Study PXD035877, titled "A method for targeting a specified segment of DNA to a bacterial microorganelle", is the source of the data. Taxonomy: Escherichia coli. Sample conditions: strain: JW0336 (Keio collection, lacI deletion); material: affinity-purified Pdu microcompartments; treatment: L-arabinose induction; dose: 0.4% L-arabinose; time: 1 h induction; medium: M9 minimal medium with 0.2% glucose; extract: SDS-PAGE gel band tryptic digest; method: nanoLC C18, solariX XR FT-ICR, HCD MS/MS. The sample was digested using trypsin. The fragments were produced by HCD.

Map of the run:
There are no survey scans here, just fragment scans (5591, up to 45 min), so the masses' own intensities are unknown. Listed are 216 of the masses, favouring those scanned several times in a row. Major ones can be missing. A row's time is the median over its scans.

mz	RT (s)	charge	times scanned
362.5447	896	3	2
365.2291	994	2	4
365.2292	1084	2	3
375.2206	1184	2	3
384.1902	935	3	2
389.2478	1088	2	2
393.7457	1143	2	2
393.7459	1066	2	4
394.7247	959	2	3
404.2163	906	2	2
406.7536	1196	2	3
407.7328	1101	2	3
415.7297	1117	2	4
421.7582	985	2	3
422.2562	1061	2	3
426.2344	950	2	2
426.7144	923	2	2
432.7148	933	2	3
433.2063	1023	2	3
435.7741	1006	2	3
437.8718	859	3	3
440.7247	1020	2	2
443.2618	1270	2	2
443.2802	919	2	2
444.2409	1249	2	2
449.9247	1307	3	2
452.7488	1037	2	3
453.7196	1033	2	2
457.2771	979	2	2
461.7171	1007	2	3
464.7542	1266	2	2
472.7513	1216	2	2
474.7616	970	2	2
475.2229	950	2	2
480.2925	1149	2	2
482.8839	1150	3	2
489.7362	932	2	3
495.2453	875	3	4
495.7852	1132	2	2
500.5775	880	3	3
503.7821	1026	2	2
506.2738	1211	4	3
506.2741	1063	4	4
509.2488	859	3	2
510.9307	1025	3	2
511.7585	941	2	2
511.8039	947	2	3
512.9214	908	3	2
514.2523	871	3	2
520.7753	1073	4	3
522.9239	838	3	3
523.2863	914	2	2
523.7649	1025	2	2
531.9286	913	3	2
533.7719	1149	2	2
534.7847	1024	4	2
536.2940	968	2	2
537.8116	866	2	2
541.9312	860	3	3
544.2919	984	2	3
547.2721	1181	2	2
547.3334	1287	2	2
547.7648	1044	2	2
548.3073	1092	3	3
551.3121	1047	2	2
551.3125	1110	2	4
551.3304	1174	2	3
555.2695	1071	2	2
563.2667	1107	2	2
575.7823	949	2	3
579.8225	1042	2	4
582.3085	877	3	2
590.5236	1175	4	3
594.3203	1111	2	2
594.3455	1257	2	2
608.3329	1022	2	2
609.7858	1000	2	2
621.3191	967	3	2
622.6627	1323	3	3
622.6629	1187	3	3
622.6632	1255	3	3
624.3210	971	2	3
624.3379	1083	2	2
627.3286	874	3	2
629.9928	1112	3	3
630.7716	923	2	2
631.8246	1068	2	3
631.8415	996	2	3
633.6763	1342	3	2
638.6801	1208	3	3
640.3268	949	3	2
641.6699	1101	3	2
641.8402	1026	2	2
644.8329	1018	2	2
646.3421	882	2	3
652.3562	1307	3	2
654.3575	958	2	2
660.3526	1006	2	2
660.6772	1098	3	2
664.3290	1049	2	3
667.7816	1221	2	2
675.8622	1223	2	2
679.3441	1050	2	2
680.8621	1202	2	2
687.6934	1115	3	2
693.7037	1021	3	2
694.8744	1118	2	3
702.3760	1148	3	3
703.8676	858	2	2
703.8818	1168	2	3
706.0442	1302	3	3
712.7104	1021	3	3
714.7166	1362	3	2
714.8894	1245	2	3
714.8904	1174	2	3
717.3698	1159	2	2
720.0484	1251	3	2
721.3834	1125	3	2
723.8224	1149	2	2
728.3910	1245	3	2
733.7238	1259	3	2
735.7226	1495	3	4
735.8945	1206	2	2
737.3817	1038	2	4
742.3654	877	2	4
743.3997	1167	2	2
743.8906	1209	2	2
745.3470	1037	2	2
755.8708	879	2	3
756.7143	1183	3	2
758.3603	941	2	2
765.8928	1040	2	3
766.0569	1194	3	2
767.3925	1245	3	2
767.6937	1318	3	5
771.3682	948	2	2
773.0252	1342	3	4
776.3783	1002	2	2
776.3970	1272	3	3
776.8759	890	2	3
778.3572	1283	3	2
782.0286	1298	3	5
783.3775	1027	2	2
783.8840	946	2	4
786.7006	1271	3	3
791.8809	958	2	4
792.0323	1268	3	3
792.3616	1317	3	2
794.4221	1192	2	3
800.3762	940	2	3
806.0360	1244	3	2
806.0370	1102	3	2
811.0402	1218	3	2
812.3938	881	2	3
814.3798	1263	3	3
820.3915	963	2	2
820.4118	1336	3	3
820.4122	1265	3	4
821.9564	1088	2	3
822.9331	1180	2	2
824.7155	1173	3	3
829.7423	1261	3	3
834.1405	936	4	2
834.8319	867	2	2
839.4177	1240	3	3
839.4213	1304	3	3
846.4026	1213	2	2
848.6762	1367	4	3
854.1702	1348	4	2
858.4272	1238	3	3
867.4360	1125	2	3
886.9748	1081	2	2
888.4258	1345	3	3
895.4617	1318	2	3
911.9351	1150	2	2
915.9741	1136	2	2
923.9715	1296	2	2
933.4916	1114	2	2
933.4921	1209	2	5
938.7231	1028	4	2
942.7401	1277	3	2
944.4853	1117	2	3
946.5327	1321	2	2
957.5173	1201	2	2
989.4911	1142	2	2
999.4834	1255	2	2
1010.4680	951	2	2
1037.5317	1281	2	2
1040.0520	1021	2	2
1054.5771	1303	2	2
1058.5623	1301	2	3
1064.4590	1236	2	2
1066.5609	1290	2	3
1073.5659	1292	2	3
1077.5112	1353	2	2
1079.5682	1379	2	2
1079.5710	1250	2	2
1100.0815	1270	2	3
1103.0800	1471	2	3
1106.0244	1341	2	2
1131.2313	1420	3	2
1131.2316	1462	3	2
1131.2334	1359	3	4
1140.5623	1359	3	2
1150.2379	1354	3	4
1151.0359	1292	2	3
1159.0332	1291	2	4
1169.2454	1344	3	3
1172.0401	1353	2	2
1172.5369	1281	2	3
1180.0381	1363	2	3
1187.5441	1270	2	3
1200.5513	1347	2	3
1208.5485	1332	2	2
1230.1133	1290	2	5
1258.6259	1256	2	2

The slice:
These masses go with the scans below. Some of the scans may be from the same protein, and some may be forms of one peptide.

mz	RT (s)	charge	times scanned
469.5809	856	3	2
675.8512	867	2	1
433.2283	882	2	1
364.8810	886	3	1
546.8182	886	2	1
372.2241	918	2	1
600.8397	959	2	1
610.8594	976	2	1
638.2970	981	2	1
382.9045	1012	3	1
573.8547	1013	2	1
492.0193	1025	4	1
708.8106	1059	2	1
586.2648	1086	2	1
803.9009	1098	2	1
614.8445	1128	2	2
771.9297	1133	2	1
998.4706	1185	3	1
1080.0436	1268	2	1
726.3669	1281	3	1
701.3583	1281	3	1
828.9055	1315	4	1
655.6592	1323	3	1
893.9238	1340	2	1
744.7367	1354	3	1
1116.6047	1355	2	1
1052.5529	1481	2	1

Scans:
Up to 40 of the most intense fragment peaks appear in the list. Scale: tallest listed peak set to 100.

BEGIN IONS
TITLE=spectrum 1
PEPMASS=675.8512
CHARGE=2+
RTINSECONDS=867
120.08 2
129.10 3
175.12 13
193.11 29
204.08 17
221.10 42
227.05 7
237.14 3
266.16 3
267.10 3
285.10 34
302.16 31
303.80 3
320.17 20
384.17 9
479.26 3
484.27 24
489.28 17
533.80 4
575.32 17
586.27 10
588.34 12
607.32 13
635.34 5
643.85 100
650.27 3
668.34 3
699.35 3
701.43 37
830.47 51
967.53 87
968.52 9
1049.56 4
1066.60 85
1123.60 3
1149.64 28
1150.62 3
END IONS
Peaks accounted for: y1 +R at 175.12 | y4 +SNL at 489.28 | y5 +V at 588.34 | y6 +L at 701.43 | y7 +E at 830.47 | y8 +H at 967.53 | y8++ at 484.27 | y9 +V at 1066.60 | y9++ at 533.80 | y10++ +M(ox) at 607.32 | b2 +HM(ox) at 285.10 | b3 +V at 384.17 | b5 +HE at 650.27 | y9-NH3 at 1049.56 | y10-CH4SO at 1149.64 | y10-CH4SO++ at 575.32 | b2-CH4SO at 221.10 | b3-CH4SO at 320.17 | b5-CH4SO at 586.27 | b6-CH4SO at 699.35 | precursor-CH4SO++ at 643.85 | internal VH at 237.14 | internal VHEL at 479.26
Leading candidate: HM(ox)VHELVSNLR
Confidence in the match: 99%

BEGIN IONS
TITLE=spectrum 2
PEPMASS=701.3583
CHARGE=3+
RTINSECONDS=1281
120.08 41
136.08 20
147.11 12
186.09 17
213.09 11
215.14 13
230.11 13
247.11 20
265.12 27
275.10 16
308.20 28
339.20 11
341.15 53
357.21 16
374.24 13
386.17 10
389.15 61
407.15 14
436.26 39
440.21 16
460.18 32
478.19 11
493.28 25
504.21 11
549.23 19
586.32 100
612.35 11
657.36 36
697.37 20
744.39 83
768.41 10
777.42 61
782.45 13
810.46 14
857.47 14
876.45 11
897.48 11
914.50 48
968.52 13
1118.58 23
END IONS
Peaks accounted for: y1 +K at 147.11 | y3 +QV at 374.24 | y5 +PD at 586.32 | y6 +A at 657.36 | y7 +S at 744.39 | y8 +I at 857.47 | y9 +G at 914.50 | y11 +GF at 1118.58 | y15++ at 777.42 | b3 +EYN at 407.15 | b4 +A at 478.19 | b5 +A at 549.23 | y3-NH3 at 357.21 | b2-H2O at 275.10 | b3-H2O at 389.15 | b4-H2O at 460.18 | a2 at 265.12 | internal NA at 186.09 | internal PD at 213.09 | internal PPL at 308.20 | internal PLQ at 339.20 | internal PDQ at 341.15 | internal PPLQ at 436.26 | internal PDQV at 440.21 | internal PPLQG at 493.28 | immonium F at 120.08 | immonium Y at 136.08
Leading candidate: EYNAAPPLQGFGISAPDQVK
Confidence in the match: 99%

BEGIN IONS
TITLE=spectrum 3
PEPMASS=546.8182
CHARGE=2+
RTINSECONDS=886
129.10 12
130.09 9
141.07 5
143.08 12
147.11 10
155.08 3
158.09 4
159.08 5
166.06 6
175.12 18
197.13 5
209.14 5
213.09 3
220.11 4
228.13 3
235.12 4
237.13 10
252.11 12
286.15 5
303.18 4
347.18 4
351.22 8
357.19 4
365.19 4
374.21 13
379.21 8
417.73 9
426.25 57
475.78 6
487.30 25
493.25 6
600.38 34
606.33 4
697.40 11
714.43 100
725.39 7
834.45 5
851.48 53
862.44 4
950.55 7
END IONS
Peaks accounted for: y1 +R at 175.12 | y2 +Q at 303.18 | y3 +A at 374.21 | y4 +L at 487.30 | y5 +L at 600.38 | y6 +N at 714.43 | y7 +H at 851.48 | y7++ at 426.25 | y8 +V at 950.55 | y8++ at 475.78 | b2 +AA at 143.08 | b4 +VH at 379.21 | b5 +N at 493.25 | b6 +L at 606.33 | y1-NH3 at 158.09 | y2-NH3 at 286.15 | y3-NH3 at 357.19 | y6-NH3 at 697.40 | y7-NH3 at 834.45 | y7-NH3++ at 417.73 | a4 at 351.22 | internal VH-CO at 209.14 | internal NL at 228.13 | internal VH at 237.13 | internal HN at 252.11 | internal HNL at 365.19
Leading candidate: AAVHNLLAQR
Confidence in the match: 99%

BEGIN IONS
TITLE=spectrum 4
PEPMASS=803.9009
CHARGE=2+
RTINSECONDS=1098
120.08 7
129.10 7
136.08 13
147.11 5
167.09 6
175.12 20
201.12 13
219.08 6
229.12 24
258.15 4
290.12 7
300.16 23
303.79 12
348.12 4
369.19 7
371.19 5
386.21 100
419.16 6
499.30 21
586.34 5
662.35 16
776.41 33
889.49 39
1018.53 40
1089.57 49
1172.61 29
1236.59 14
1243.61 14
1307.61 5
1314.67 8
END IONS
Peaks accounted for: y1 +R at 175.12 | y3 +PN at 386.21 | y5 +YI at 662.35 | y6 +N at 776.41 | y7 +L at 889.49 | y8 +E at 1018.53 | y9 +A at 1089.57 | b2 +VE at 229.12 | b3 +A at 300.16 | b4 +A at 371.19 | y3-NH3 at 369.19 | y10-CH4SO at 1172.61 | a2 at 201.12 | internal AM(ox) at 219.08 | internal AAM(ox) at 290.12 | internal M(ox)AE at 348.12 | internal EAAM(ox) at 419.16 | immonium Y at 136.08
Leading candidate: VEAAM(ox)AELNYIPNR
Confidence in the match: 99%

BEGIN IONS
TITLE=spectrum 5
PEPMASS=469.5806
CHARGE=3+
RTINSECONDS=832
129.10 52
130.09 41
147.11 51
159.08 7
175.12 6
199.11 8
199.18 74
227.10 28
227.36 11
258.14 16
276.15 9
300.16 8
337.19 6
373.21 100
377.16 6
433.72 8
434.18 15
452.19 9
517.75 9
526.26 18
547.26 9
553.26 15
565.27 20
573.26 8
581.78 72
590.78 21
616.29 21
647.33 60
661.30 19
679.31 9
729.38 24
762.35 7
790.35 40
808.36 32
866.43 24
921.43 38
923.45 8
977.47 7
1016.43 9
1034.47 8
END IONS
Peaks accounted for: y1 +K at 147.11 | y2 +E at 276.15 | y3 +P at 373.21 | y5 +NE at 616.29 | y6 +I at 729.38 | y7 +H at 866.43 | y7++ at 433.72 | y9++ +E(cam)Q at 590.78 | y10++ +I at 647.33 | y1-H2O at 129.10 | y1-NH3 at 130.09 | y2-H2O at 258.14 | y8-NH3 at 977.47 | y9-H2O++ at 581.78 | a2 at 199.18 | internal EP-CO at 199.11 | internal EP at 227.10 | internal IE(cam) at 300.16 | internal E(cam)QH-H2O at 434.18 | internal E(cam)QH at 452.19 | internal IE(cam)QH at 565.27
Leading candidate: IIE(cam)QHINEPEK
Confidence in the match: 50%
Other contenders: IIEQH(cam)INEPEK 15%

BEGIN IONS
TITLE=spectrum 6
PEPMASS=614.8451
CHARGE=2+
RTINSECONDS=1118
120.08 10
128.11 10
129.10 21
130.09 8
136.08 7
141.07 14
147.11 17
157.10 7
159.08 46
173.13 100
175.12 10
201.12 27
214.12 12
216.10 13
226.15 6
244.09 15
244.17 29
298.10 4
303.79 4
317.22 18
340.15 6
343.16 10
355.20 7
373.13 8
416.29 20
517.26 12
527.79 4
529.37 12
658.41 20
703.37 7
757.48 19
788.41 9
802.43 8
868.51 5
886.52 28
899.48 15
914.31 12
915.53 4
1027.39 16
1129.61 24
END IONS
Peaks accounted for: y1 +K at 147.11 | y3 +GI at 317.22 | y4 +V at 416.29 | y5 +I at 529.37 | y6 +E at 658.41 | y7 +V at 757.48 | y8 +E at 886.52 | y10 +GE(cam) at 1129.61 | b2 +VG at 157.10 | b3 +E(cam) at 343.16 | y1-NH3 at 130.09 | y8-H2O at 868.51 | y9-H2O++ at 527.79 | a2 at 129.10 | internal GE(cam)E at 373.13
Leading candidate: VGE(cam)EVEIVGIK
Confidence in the match: 75%

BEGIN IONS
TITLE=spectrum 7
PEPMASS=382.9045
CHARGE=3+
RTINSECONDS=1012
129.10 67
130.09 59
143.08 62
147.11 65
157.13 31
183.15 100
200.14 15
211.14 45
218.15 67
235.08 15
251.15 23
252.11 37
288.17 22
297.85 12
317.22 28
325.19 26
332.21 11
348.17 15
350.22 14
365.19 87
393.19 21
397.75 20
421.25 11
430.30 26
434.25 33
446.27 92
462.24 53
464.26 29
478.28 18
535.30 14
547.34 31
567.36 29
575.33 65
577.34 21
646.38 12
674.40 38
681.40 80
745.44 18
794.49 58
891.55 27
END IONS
Peaks accounted for: y1 +K at 147.11 | y2 +A at 218.15 | y3 +V at 317.22 | y4 +L at 430.30 | y5 +H at 567.36 | y6 +N at 681.40 | y7 +L at 794.49 | y7++ at 397.75 | y8 +P at 891.55 | y8++ at 446.27 | y8+++ at 297.85 | b2 +AA at 143.08 | y1-H2O at 129.10 | y1-NH3 at 130.09 | y2-H2O at 200.14 | internal LP-CO at 183.15 | internal LP at 211.14 | internal HL at 251.15 | internal NH at 252.11 | internal PLN at 325.19 | internal HLV at 350.22 | internal LNH at 365.19 | internal HLVA at 421.25 | internal PLNH at 462.24 | internal NHLV at 464.26 | internal LNHL at 478.28 | internal PLNHL at 575.33 | internal PLNHLV at 674.40
Leading candidate: AALPLNHLVAK
Confidence in the match: 99%

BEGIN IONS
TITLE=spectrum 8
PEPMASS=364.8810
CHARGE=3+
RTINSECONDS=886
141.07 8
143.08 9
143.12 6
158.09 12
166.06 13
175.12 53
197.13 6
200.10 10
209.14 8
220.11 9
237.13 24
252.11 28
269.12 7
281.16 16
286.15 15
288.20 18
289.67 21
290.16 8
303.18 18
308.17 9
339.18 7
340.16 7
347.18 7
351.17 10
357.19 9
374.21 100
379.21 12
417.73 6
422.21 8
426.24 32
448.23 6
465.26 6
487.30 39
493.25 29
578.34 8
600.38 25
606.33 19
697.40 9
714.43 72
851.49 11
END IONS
The same neutral mass as scan 3, at another charge and at about the same time. The peaks in common include that scan's y1, y2, y3, y4, y5, y6, y7 and y7++.
Peaks accounted for: y1 +R at 175.12 | y2 +Q at 303.18 | y3 +A at 374.21 | y4 +L at 487.30 | y5 +L at 600.38 | y6 +N at 714.43 | y7 +H at 851.49 | y7++ at 426.24 | b2 +AA at 143.08 | b4 +VH at 379.21 | b5 +N at 493.25 | b6 +L at 606.33 | y1-NH3 at 158.09 | y2-NH3 at 286.15 | y3-NH3 at 357.19 | y6-NH3 at 697.40 | y7-NH3++ at 417.73 | a5 at 465.26 | a6 at 578.34 | internal AQ at 200.10 | internal VH-CO at 209.14 | internal VH at 237.13 | internal HN at 252.11 | internal AVH at 308.17 | internal AVHN at 422.21
Leading candidate: AAVHNLLAQR
Confidence in the match: 99%

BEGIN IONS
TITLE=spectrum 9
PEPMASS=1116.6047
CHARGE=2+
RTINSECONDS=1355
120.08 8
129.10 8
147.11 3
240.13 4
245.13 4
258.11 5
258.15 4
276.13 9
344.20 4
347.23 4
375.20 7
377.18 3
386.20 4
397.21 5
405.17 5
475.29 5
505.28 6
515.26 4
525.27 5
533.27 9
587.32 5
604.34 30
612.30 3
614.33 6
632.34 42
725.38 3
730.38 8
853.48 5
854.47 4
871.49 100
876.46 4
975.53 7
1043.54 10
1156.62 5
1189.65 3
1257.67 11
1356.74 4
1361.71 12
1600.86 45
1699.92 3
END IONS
Peaks accounted for: y1 +K at 147.11 | y3 +SL at 347.23 | y4 +Q at 475.29 | y8 at 871.49 | y10 +GD at 1043.54 | y11 +L at 1156.62 | y12 +T at 1257.67 | y13 +V at 1356.74 | y15 +PF at 1600.86 | y16 +V at 1699.92 | b2 +KE at 258.15 | b4 +GA at 386.20 | b5 +F at 533.27 | b6 +V at 632.34 | b8 +PF at 876.46 | b9 +V at 975.53 | b11 +TL at 1189.65 | b13 +GD at 1361.71 | y1-H2O at 129.10 | y8-H2O at 853.48 | y8-NH3 at 854.47 | b2-H2O at 240.13 | b5-H2O at 515.26 | b6-H2O at 614.33 | a5 at 505.28 | a6 at 604.34 | internal PF at 245.13 | internal EQ at 258.11 | internal GAF at 276.13 | internal FVP at 344.20 | internal GAFV at 375.20 | internal PGIE at 397.21 | internal PGIEQ at 525.27 | internal PGIEQS at 612.30 | immonium F at 120.08
Leading candidate: KEGAFVPFVTLGDPGIEQSLK
Confidence in the match: 99%

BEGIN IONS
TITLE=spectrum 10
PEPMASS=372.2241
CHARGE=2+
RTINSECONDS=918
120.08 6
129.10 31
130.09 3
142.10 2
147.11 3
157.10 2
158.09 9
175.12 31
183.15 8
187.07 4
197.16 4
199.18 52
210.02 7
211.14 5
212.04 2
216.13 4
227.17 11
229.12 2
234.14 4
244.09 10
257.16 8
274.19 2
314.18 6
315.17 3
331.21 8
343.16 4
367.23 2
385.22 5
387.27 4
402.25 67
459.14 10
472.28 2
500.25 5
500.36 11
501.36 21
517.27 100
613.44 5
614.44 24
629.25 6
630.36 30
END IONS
Peaks accounted for: y1 +R at 175.12 | y2 +V at 274.19 | y3 +G at 331.21 | y4 +A at 402.25 | y5 +D at 517.27 | y6 +L at 630.36 | b2 +LL at 227.17 | y1-NH3 at 158.09 | y2-NH3 at 257.16 | y3-NH3 at 314.18 | y4-NH3 at 385.22 | y5-NH3 at 500.25 | a2 at 199.18 | internal GV-CO at 129.10 | internal GV at 157.10 | internal DA at 187.07 | internal LD at 229.12 | internal DAG at 244.09 | internal DAGV at 343.16
Leading candidate: LLDAGVR
Confidence in the match: 95%
Other contenders: LIDAGVR 5%

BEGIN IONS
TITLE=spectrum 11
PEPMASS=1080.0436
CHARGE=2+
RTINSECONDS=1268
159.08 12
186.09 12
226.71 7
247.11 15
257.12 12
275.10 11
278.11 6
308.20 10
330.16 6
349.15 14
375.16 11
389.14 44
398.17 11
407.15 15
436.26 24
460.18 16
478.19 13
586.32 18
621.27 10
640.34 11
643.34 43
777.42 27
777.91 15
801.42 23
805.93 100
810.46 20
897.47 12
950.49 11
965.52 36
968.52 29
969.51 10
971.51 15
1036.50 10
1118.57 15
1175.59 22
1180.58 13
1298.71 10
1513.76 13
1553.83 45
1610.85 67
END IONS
Peaks accounted for: y5 at 643.34 | y7 +SA at 801.42 | y9 +GI at 971.51 | y10 +F at 1118.57 | y11 +G at 1175.59 | y15 at 1610.85 | y15++ at 805.93 | b3 +EYN at 407.15 | b4 +A at 478.19 | y8-NH3 at 897.47 | b2-H2O at 275.10 | b3-H2O at 389.14 | b4-H2O at 460.18 | internal SA at 159.08 | internal NA at 186.09 | internal NAA at 257.12 | internal YN at 278.11 | internal PPL at 308.20 | internal YNA at 349.15 | internal PD(cam)Q at 398.17 | internal PPLQ at 436.26 | internal PPLQGF at 640.34
Leading candidate: EYNAAPPLQGFGISAPD(cam)QVK
Confidence in the match: 35%

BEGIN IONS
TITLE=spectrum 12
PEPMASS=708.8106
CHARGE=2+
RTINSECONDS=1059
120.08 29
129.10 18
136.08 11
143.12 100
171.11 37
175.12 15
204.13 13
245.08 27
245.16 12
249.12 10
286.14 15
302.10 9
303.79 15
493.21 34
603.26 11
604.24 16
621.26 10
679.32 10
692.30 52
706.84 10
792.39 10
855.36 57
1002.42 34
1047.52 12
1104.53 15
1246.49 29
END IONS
Peaks accounted for: y3 +C(cam)E(cam)K at 493.21 | y4 +Q at 621.26 | y5 +A at 692.30 | y6 +Y at 855.36 | y7 +F at 1002.42 | y9 +DE at 1246.49 | b2 +GI at 171.11 | b3 +D at 286.14 | y1-H2O at 129.10 | y4-H2O at 603.26 | y4-NH3 at 604.24 | a2 at 143.12 | internal DE at 245.08 | immonium F at 120.08 | immonium Y at 136.08
Leading candidate: GIDEFYAQC(cam)E(cam)K
Confidence in the match: 65%
Other contenders: GIDEFYAQC(cam)EK(cam) 5%

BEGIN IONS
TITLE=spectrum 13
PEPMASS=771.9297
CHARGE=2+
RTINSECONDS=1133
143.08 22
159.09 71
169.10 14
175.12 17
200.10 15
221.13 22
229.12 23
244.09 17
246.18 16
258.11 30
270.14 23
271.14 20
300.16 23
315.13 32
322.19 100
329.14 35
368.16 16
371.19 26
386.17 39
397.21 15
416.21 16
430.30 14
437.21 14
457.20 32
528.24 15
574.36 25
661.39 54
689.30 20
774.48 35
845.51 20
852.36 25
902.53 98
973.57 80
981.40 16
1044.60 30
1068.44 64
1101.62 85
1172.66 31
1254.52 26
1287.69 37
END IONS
Peaks accounted for: y2 +VK at 246.18 | y4 +AI at 430.30 | y6 +GS at 574.36 | y7 +S at 661.39 | y8 +I at 774.48 | y9 +A at 845.51 | y10 +G at 902.53 | y11 +A at 973.57 | y12 +A at 1044.60 | y13 +G at 1101.62 | y14 +A at 1172.66 | y15 +D at 1287.69 | b2 +AA at 143.08 | b4 +ID at 371.19 | internal AGA at 200.10 | internal ID at 229.12 | internal DAG at 244.09 | internal AGAA at 271.14 | internal AID at 300.16 | internal DAGA at 315.13
Leading candidate: AAIDAGAAGAISGSAIVK
Confidence in the match: 99%

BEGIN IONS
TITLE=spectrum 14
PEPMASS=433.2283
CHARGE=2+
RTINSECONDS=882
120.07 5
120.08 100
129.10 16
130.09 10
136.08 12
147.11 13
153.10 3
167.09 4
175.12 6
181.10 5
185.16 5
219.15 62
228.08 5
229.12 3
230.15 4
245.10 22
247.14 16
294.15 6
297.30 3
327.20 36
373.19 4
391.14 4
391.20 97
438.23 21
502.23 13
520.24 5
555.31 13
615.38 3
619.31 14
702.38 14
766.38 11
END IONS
Peaks accounted for: y1 +K at 147.11 | y2 +M(ox) at 294.15 | y3 +P at 391.20 | y4 +Q(deam) at 520.24 | y5 +V at 619.31 | y6 +F at 766.38 | b2 +VF at 247.14 | y1-H2O at 129.10 | y1-NH3 at 130.09 | y2-CH4SO at 230.15 | y3-CH4SO at 327.20 | y3-H2O at 373.19 | y4-H2O at 502.23 | y5-CH4SO at 555.31 | y6-CH4SO at 702.38 | a2 at 219.15 | internal VQ(deam) at 229.12 | internal PM(ox) at 245.10 | immonium F at 120.08
Leading candidate: VFVQ(deam)PM(ox)K
Confidence in the match: 99%

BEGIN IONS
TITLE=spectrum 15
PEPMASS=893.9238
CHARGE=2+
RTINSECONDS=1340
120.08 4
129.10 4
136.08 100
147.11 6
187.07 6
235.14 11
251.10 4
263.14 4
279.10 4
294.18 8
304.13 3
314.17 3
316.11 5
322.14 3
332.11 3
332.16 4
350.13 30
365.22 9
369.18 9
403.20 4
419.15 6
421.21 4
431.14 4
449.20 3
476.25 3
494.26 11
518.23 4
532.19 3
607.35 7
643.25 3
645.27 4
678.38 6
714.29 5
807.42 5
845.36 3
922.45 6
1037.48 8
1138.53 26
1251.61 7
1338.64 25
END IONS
Peaks accounted for: y1 +K at 147.11 | y2 +F at 294.18 | y3 +A at 365.22 | y4 +E at 494.26 | y5 +L at 607.35 | y6 +A at 678.38 | y7 +E at 807.42 | y8 +D at 922.45 | y9 +D at 1037.48 | y10 +T at 1138.53 | y11 +I at 1251.61 | y12 +S at 1338.64 | b2 +AD at 187.07 | b3 +Y at 350.13 | b4 +V at 449.20 | y1-H2O at 129.10 | y4-H2O at 476.25 | b5-H2O at 518.23 | a3 at 322.14 | a4 at 421.21 | internal YV-CO at 235.14 | internal DY-CO at 251.10 | internal YV at 263.14 | internal DY at 279.10 | internal EAL at 314.17 | internal DEA at 316.11 | internal TDD at 332.11 | internal DDEA at 431.14 | immonium F at 120.08 | immonium Y at 136.08
Leading candidate: ADYVSITDDEALEAFK
Confidence in the match: 99%

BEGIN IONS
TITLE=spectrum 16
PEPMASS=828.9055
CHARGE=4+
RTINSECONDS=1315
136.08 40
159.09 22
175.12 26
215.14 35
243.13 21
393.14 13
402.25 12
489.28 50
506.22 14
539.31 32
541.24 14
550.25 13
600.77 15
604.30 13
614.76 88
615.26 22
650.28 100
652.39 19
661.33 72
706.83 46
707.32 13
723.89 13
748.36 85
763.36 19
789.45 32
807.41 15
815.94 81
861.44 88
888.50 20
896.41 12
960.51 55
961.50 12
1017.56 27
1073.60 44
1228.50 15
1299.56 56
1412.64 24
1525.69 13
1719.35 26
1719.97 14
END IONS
Peaks accounted for: y1 +R at 175.12 | y3 +NL at 402.25 | y4 +H at 539.31 | y5 +I at 652.39 | y6 +H at 789.45 | y8 +EV at 1017.56 | y12++ at 723.89 | y14++ +PS at 815.94 | b2 +EI at 243.13 | b6 at 748.36 | b7 +I at 861.44 | a2 at 215.14 | internal YND at 393.14 | internal LYND at 506.22 | immonium Y at 136.08 | immonium W at 159.09
Leading candidate: EILYNDIYNWDNEPSTNTLEVHIHNLR
Confidence in the match: 90%

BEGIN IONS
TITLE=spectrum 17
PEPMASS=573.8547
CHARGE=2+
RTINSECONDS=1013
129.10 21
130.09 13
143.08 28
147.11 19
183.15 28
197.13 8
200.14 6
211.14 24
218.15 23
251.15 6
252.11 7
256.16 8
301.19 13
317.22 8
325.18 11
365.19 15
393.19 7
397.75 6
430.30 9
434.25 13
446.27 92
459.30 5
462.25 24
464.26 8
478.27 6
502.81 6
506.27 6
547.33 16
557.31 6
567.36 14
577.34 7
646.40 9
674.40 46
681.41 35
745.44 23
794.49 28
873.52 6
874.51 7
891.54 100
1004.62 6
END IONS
Same neutral mass as scan 7, in a different charge state and at about the same time. The peaks in common include that scan's y3, y4, y5, y6, y7, y7++, y8 and y8++.
Peaks accounted for: y1 +K at 147.11 | y2 +A at 218.15 | y3 +V at 317.22 | y4 +L at 430.30 | y5 +H at 567.36 | y6 +N at 681.41 | y7 +L at 794.49 | y7++ at 397.75 | y8 +P at 891.54 | y8++ at 446.27 | y9 +L at 1004.62 | y9++ at 502.81 | b2 +AA at 143.08 | b3 +L at 256.16 | y1-H2O at 129.10 | y1-NH3 at 130.09 | y2-H2O at 200.14 | y8-NH3 at 874.51 | internal LP-CO at 183.15 | internal LP at 211.14 | internal HL at 251.15 | internal NH at 252.11 | internal PLN at 325.18 | internal LNH at 365.19 | internal PLNH at 462.25 | internal NHLV at 464.26 | internal LNHL at 478.27 | internal PLNHLV at 674.40
Leading candidate: AALPLNHLVAK
Confidence in the match: 99%

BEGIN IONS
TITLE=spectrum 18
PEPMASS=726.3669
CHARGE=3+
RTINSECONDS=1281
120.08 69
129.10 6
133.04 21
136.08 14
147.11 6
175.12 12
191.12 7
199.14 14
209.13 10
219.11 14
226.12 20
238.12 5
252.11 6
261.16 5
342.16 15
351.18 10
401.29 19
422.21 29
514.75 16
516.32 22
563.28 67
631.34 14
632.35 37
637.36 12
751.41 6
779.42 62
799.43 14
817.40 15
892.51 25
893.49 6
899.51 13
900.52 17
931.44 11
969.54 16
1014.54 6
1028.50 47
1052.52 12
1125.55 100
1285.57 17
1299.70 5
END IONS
Peaks accounted for: y1 +R at 175.12 | y3 +LL at 401.29 | y4 +D at 516.32 | y5 +D at 631.34 | y7 +AD at 817.40 | y8 +N at 931.44 | y9 +P at 1028.50 | y9++ at 514.75 | y10 +P at 1125.55 | y10++ at 563.28 | y11 +C(cam) at 1285.57 | b2 +HN at 252.11 | b3 +V at 351.18 | b4 +A at 422.21 | b6 +PI at 632.35 | b7 +F at 779.42 | b8 +I at 892.51 | b9 +C(cam) at 1052.52 | immonium F at 120.08 | immonium C(cam) at 133.04
Leading candidate: HNVAPIFIC(cam)PPNADDDLLR
Confidence in the match: 99%

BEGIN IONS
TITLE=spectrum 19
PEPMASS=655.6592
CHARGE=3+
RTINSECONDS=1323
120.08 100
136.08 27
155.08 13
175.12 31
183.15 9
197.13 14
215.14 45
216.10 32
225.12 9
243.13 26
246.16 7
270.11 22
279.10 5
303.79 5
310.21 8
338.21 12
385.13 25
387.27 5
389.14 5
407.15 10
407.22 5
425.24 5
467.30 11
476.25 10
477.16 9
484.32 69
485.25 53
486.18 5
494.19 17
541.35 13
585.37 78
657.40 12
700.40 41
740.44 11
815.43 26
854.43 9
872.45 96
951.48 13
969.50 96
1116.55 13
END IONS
Peaks accounted for: y1 +R at 175.12 | y3 +IV at 387.27 | y4 +P at 484.32 | y5 +T at 585.37 | y6 +D at 700.40 | y7 +D at 815.43 | y8 +G at 872.45 | y9 +P at 969.50 | y9++ at 485.25 | b2 +EL at 243.13 | y4-NH3 at 467.30 | y8-H2O at 854.43 | y9-H2O at 951.48 | y9-H2O++ at 476.25 | b2-H2O at 225.12 | b3-H2O at 338.21 | b4-H2O at 425.24 | a2 at 215.14 | internal PG at 155.08 | internal SQ at 216.10 | internal PGD at 270.11 | internal YD at 279.10 | internal PIV at 310.21 | internal PGDD at 385.13 | internal QYD at 407.15 | internal PGDDT at 486.18 | internal SQYD at 494.19 | immonium F at 120.08 | immonium Y at 136.08
Leading candidate: ELLSQYDFPGDDTPIVR
Confidence in the match: 99%

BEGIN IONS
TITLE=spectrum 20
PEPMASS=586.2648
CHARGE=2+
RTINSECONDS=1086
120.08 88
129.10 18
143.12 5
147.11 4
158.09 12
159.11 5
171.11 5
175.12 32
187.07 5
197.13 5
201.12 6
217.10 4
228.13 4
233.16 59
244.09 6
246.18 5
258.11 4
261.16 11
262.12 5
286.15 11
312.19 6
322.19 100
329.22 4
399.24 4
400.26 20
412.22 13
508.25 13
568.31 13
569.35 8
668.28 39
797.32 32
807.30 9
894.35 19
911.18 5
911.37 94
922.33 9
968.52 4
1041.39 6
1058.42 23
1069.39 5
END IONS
Peaks accounted for: y1 +R at 175.12 | y2 +F at 322.19 | y4 +AD at 508.25 | y5 +C(cam) at 668.28 | y6 +E at 797.32 | y7 +N at 911.37 | y8 +F at 1058.42 | b2 +LF at 261.16 | y1-NH3 at 158.09 | y7-NH3 at 894.35 | a2 at 233.16 | internal AD at 187.07 | internal NE at 244.09 | internal FN at 262.12 | immonium F at 120.08
Leading candidate: LFNEC(cam)ADFR
Confidence in the match: 99%

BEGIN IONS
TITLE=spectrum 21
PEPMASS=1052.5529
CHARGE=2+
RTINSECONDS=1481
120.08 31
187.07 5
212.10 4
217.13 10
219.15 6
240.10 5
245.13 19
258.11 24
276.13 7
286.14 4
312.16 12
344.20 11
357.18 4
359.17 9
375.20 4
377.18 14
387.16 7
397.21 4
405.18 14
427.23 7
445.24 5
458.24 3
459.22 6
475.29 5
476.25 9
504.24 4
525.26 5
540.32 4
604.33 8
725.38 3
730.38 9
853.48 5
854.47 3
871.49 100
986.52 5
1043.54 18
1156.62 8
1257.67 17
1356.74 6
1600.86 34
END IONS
Relative to scan 9, this peptide measures about 128.10 Da lighter. Recurring here: scan 9's y4, y8, y10, y11, y12, y13 and y15. Shifted by that mass: scan 9's b4 to 258.11 (b3 here), b5 to 405.18 (b4 here), b6 to 504.24 (b5 here).
Peaks accounted for: y4 at 475.29 | y5 +E at 604.33 | y8 +PGI at 871.49 | y9 +D at 986.52 | y10 +G at 1043.54 | y11 +L at 1156.62 | y12 +T at 1257.67 | y13 +V at 1356.74 | y15 +PF at 1600.86 | b2 +EG at 187.07 | b3 +A at 258.11 | b4 +F at 405.18 | b5 +V at 504.24 | y8-H2O at 853.48 | y8-NH3 at 854.47 | b3-H2O at 240.10 | b4-H2O at 387.16 | a4 at 377.18 | a5 at 476.25 | internal PF-CO at 217.13 | internal PF at 245.13 | internal GAF at 276.13 | internal LGD at 286.14 | internal FVP at 344.20 | internal GAFV at 375.20 | internal PGIE at 397.21 | internal PFVT at 445.24 | internal PGIEQ at 525.26 | immonium F at 120.08
Leading candidate: EGAFVPFVTLGDPGIEQSLK
Confidence in the match: 99%

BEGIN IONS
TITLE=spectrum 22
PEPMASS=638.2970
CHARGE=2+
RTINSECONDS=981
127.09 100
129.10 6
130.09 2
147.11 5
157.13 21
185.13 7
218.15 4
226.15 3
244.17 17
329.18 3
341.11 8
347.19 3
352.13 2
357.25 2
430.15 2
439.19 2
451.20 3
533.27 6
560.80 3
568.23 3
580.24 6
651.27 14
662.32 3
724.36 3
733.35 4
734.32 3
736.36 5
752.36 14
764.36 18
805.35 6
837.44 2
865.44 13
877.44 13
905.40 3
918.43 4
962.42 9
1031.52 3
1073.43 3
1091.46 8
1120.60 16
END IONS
Peaks accounted for: y1 +K at 147.11 | y2 +A at 218.15 | y3 +E at 347.19 | y4 +W at 533.27 | y5 +E at 662.32 | y6 +A at 733.35 | y7 +D(cam) at 905.40 | y8 +G at 962.42 | y9 +E at 1091.46 | b2 +AL at 185.13 | y1-H2O at 129.10 | y1-NH3 at 130.09 | y3-H2O at 329.18 | a2 at 157.13 | internal EGD(cam)A at 430.15
Leading candidate: ALEGD(cam)AEWEAK
Confidence in the match: 75%

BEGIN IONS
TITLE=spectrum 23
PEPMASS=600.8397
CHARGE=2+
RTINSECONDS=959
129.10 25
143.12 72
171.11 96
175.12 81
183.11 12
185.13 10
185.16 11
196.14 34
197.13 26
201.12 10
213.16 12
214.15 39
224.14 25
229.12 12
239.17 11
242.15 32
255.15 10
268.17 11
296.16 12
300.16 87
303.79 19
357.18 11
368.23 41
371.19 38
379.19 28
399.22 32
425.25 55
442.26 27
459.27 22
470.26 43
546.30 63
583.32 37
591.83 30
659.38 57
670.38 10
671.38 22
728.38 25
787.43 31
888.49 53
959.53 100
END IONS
Peaks accounted for: y1 +R at 175.12 | y4 +GVQ at 459.27 | y5 +S at 546.30 | y6 +L at 659.38 | y7 +Q at 787.43 | y8 +T at 888.49 | y9 +A at 959.53 | b2 +QL at 242.15 | b2-H2O at 224.14 | b3-NH3 at 296.16 | a2 at 214.15 | precursor-H2O++ at 591.83
Leading candidate: QLATQLSGVQR
Confidence in the match: 99%

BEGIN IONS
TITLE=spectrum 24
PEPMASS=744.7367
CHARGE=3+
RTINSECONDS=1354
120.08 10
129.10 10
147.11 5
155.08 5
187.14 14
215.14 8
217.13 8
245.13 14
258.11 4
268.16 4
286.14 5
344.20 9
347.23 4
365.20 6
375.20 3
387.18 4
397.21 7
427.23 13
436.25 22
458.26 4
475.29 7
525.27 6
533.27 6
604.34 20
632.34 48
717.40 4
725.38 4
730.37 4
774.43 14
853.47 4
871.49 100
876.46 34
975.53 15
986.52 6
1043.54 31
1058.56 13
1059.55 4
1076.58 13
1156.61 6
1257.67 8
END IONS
The same neutral mass as scan 9, at another charge and at about the same time. The peaks in common include scan 9's b9, y1, y3, y4, y8, y10, y11 and y12.
Peaks accounted for: y1 +K at 147.11 | y3 +SL at 347.23 | y4 +Q at 475.29 | y5 +E at 604.34 | y7 +GI at 774.43 | y8 +P at 871.49 | y8++ at 436.25 | y9 +D at 986.52 | y10 +G at 1043.54 | y11 +L at 1156.61 | y12 +T at 1257.67 | b5 at 533.27 | b6 +V at 632.34 | b7++ +P at 365.20 | b8 +F at 876.46 | b9 +V at 975.53 | b10 +T at 1076.58 | y1-H2O at 129.10 | y4-NH3 at 458.26 | b10-H2O at 1058.56 | b10-NH3 at 1059.55 | internal PG at 155.08 | internal TL-CO at 187.14 | internal TL at 215.14 | internal PF-CO at 217.13 | internal PF at 245.13 | internal EQ at 258.11 | internal PGI at 268.16 | internal LGD at 286.14 | internal FVP at 344.20 | internal GAFV at 375.20 | internal PGIE at 397.21 | internal PGIEQ at 525.27 | immonium F at 120.08
Leading candidate: KEGAFVPFVTLGDPGIEQSLK
Confidence in the match: 99%

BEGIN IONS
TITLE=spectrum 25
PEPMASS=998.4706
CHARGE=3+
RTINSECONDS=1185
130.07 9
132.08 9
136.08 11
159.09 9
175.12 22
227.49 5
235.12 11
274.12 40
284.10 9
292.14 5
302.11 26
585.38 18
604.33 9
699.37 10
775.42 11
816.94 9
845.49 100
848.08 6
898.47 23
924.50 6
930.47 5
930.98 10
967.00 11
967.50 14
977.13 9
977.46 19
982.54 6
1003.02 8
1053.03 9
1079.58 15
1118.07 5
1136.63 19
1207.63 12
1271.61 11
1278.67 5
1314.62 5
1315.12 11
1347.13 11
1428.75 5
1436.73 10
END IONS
Peaks accounted for: y1 +R at 175.12 | y5 at 585.38 | y7 +PY at 845.49 | y8 +H at 982.54 | y10 +GP at 1136.63 | y11++ +A at 604.33 | y15++ at 775.42 | y17++ +YM(ox) at 930.47 | b2 +DW at 302.11 | b2-H2O at 284.10 | a2 at 274.12 | precursor-CH4SO+++ at 977.13 | internal PH at 235.12 | internal GPH at 292.14 | immonium Y at 136.08 | immonium W at 159.09 | precursor-CH4SO+++ M+1 at 977.46
Leading candidate: DWSGSYETAHYM(ox)LGTAAGPHPYPTIVR
Confidence in the match: 90%

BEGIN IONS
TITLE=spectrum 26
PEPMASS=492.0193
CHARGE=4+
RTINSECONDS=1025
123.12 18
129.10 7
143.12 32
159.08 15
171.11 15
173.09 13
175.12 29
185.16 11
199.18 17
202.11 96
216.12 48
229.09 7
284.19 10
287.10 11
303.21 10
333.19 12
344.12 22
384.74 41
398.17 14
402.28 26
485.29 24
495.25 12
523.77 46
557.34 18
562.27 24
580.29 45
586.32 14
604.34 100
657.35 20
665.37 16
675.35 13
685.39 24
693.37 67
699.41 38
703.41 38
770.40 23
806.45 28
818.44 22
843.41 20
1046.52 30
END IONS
Peaks accounted for: none
Leading candidate: none found

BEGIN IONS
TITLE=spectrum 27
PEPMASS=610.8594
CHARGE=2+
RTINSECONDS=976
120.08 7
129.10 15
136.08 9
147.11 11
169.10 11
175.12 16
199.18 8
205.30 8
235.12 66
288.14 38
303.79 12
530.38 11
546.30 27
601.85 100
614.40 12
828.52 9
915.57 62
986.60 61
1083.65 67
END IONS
Peaks accounted for: y1 +R at 175.12 | y6 at 614.40 | y8 +TL at 828.52 | y9 +S at 915.57 | y10 +A at 986.60 | y11 +P at 1083.65 | b2 +HP at 235.12 | b3-H2O at 288.14 | precursor-H2O++ at 601.85 | internal PA at 169.10
Leading candidate: HPASTLLVAGVR
Confidence in the match: 99%

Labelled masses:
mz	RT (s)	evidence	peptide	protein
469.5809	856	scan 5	IIE(cam)QHINEPEK (uncertain)	trpA, if the peptide is right
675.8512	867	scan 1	HM(ox)VHELVSNLR	tpiA
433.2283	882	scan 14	VFVQ(deam)PM(ox)K	trpA
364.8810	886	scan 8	AAVHNLLAQR	lacI
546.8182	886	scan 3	AAVHNLLAQR	lacI
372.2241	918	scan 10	LLDAGVR	thiE (or a close relative)
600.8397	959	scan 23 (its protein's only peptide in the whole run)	QLATQLSGVQR	entF (rests on one peptide)
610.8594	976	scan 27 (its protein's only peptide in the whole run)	HPASTLLVAGVR	nadA (rests on one peptide)
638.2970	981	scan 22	ALEGD(cam)AEWEAK (uncertain)	tufA, if the peptide is right
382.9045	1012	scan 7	AALPLNHLVAK	trpA
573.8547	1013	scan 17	AALPLNHLVAK	trpA
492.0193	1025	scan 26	unlabelled	-
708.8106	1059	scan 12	GIDEFYAQC(cam)E(cam)K (uncertain)	trpA, if the peptide is right
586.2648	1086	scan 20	LFNEC(cam)ADFR	suhB
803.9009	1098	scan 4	VEAAM(ox)AELNYIPNR	lacI
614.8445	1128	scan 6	VGE(cam)EVEIVGIK (uncertain)	tufA, if the peptide is right
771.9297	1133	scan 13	AAIDAGAAGAISGSAIVK	trpA
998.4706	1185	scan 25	DWSGSYETAHYM(ox)LGTAAGPHPYPTIVR	trpB
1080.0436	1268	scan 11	EYNAAPPLQGFGISAPD(cam)QVK (only a guess)	trpA, if the peptide is right
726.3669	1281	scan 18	HNVAPIFIC(cam)PPNADDDLLR	trpA
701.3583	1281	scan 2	EYNAAPPLQGFGISAPDQVK	trpA
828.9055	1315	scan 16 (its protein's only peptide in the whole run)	EILYNDIYNWDNEPSTNTLEVHIHNLR	basR (rests on one peptide)
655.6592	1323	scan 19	ELLSQYDFPGDDTPIVR	tufA
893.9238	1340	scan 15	ADYVSITDDEALEAFK	trpB
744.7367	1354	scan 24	KEGAFVPFVTLGDPGIEQSLK	trpA
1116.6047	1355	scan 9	KEGAFVPFVTLGDPGIEQSLK	trpA
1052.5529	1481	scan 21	EGAFVPFVTLGDPGIEQSLK	trpA

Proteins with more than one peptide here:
- Scans 2, 7, 9, 13, 14, 17, 18, 21 and 24: 7 peptides of Tryptophan synthase alpha chain (trpA, P0A877). These scans cover residues 15-35, 146-164, 189-199, 202-239 and 257-263 of its 268 residues. Scans 5, 11 and 12 may belong here too.
- Scans 3, 4 and 8: 2 peptides of Lactose operon repressor (lacI, P03023). These scans cover residues 38-51 and 109-118 of its 360 residues.
- Scans 15 and 25: 2 peptides of Tryptophan synthase beta chain (trpB, P0A879). These scans cover residues 176-202 and 322-337 of its 397 residues.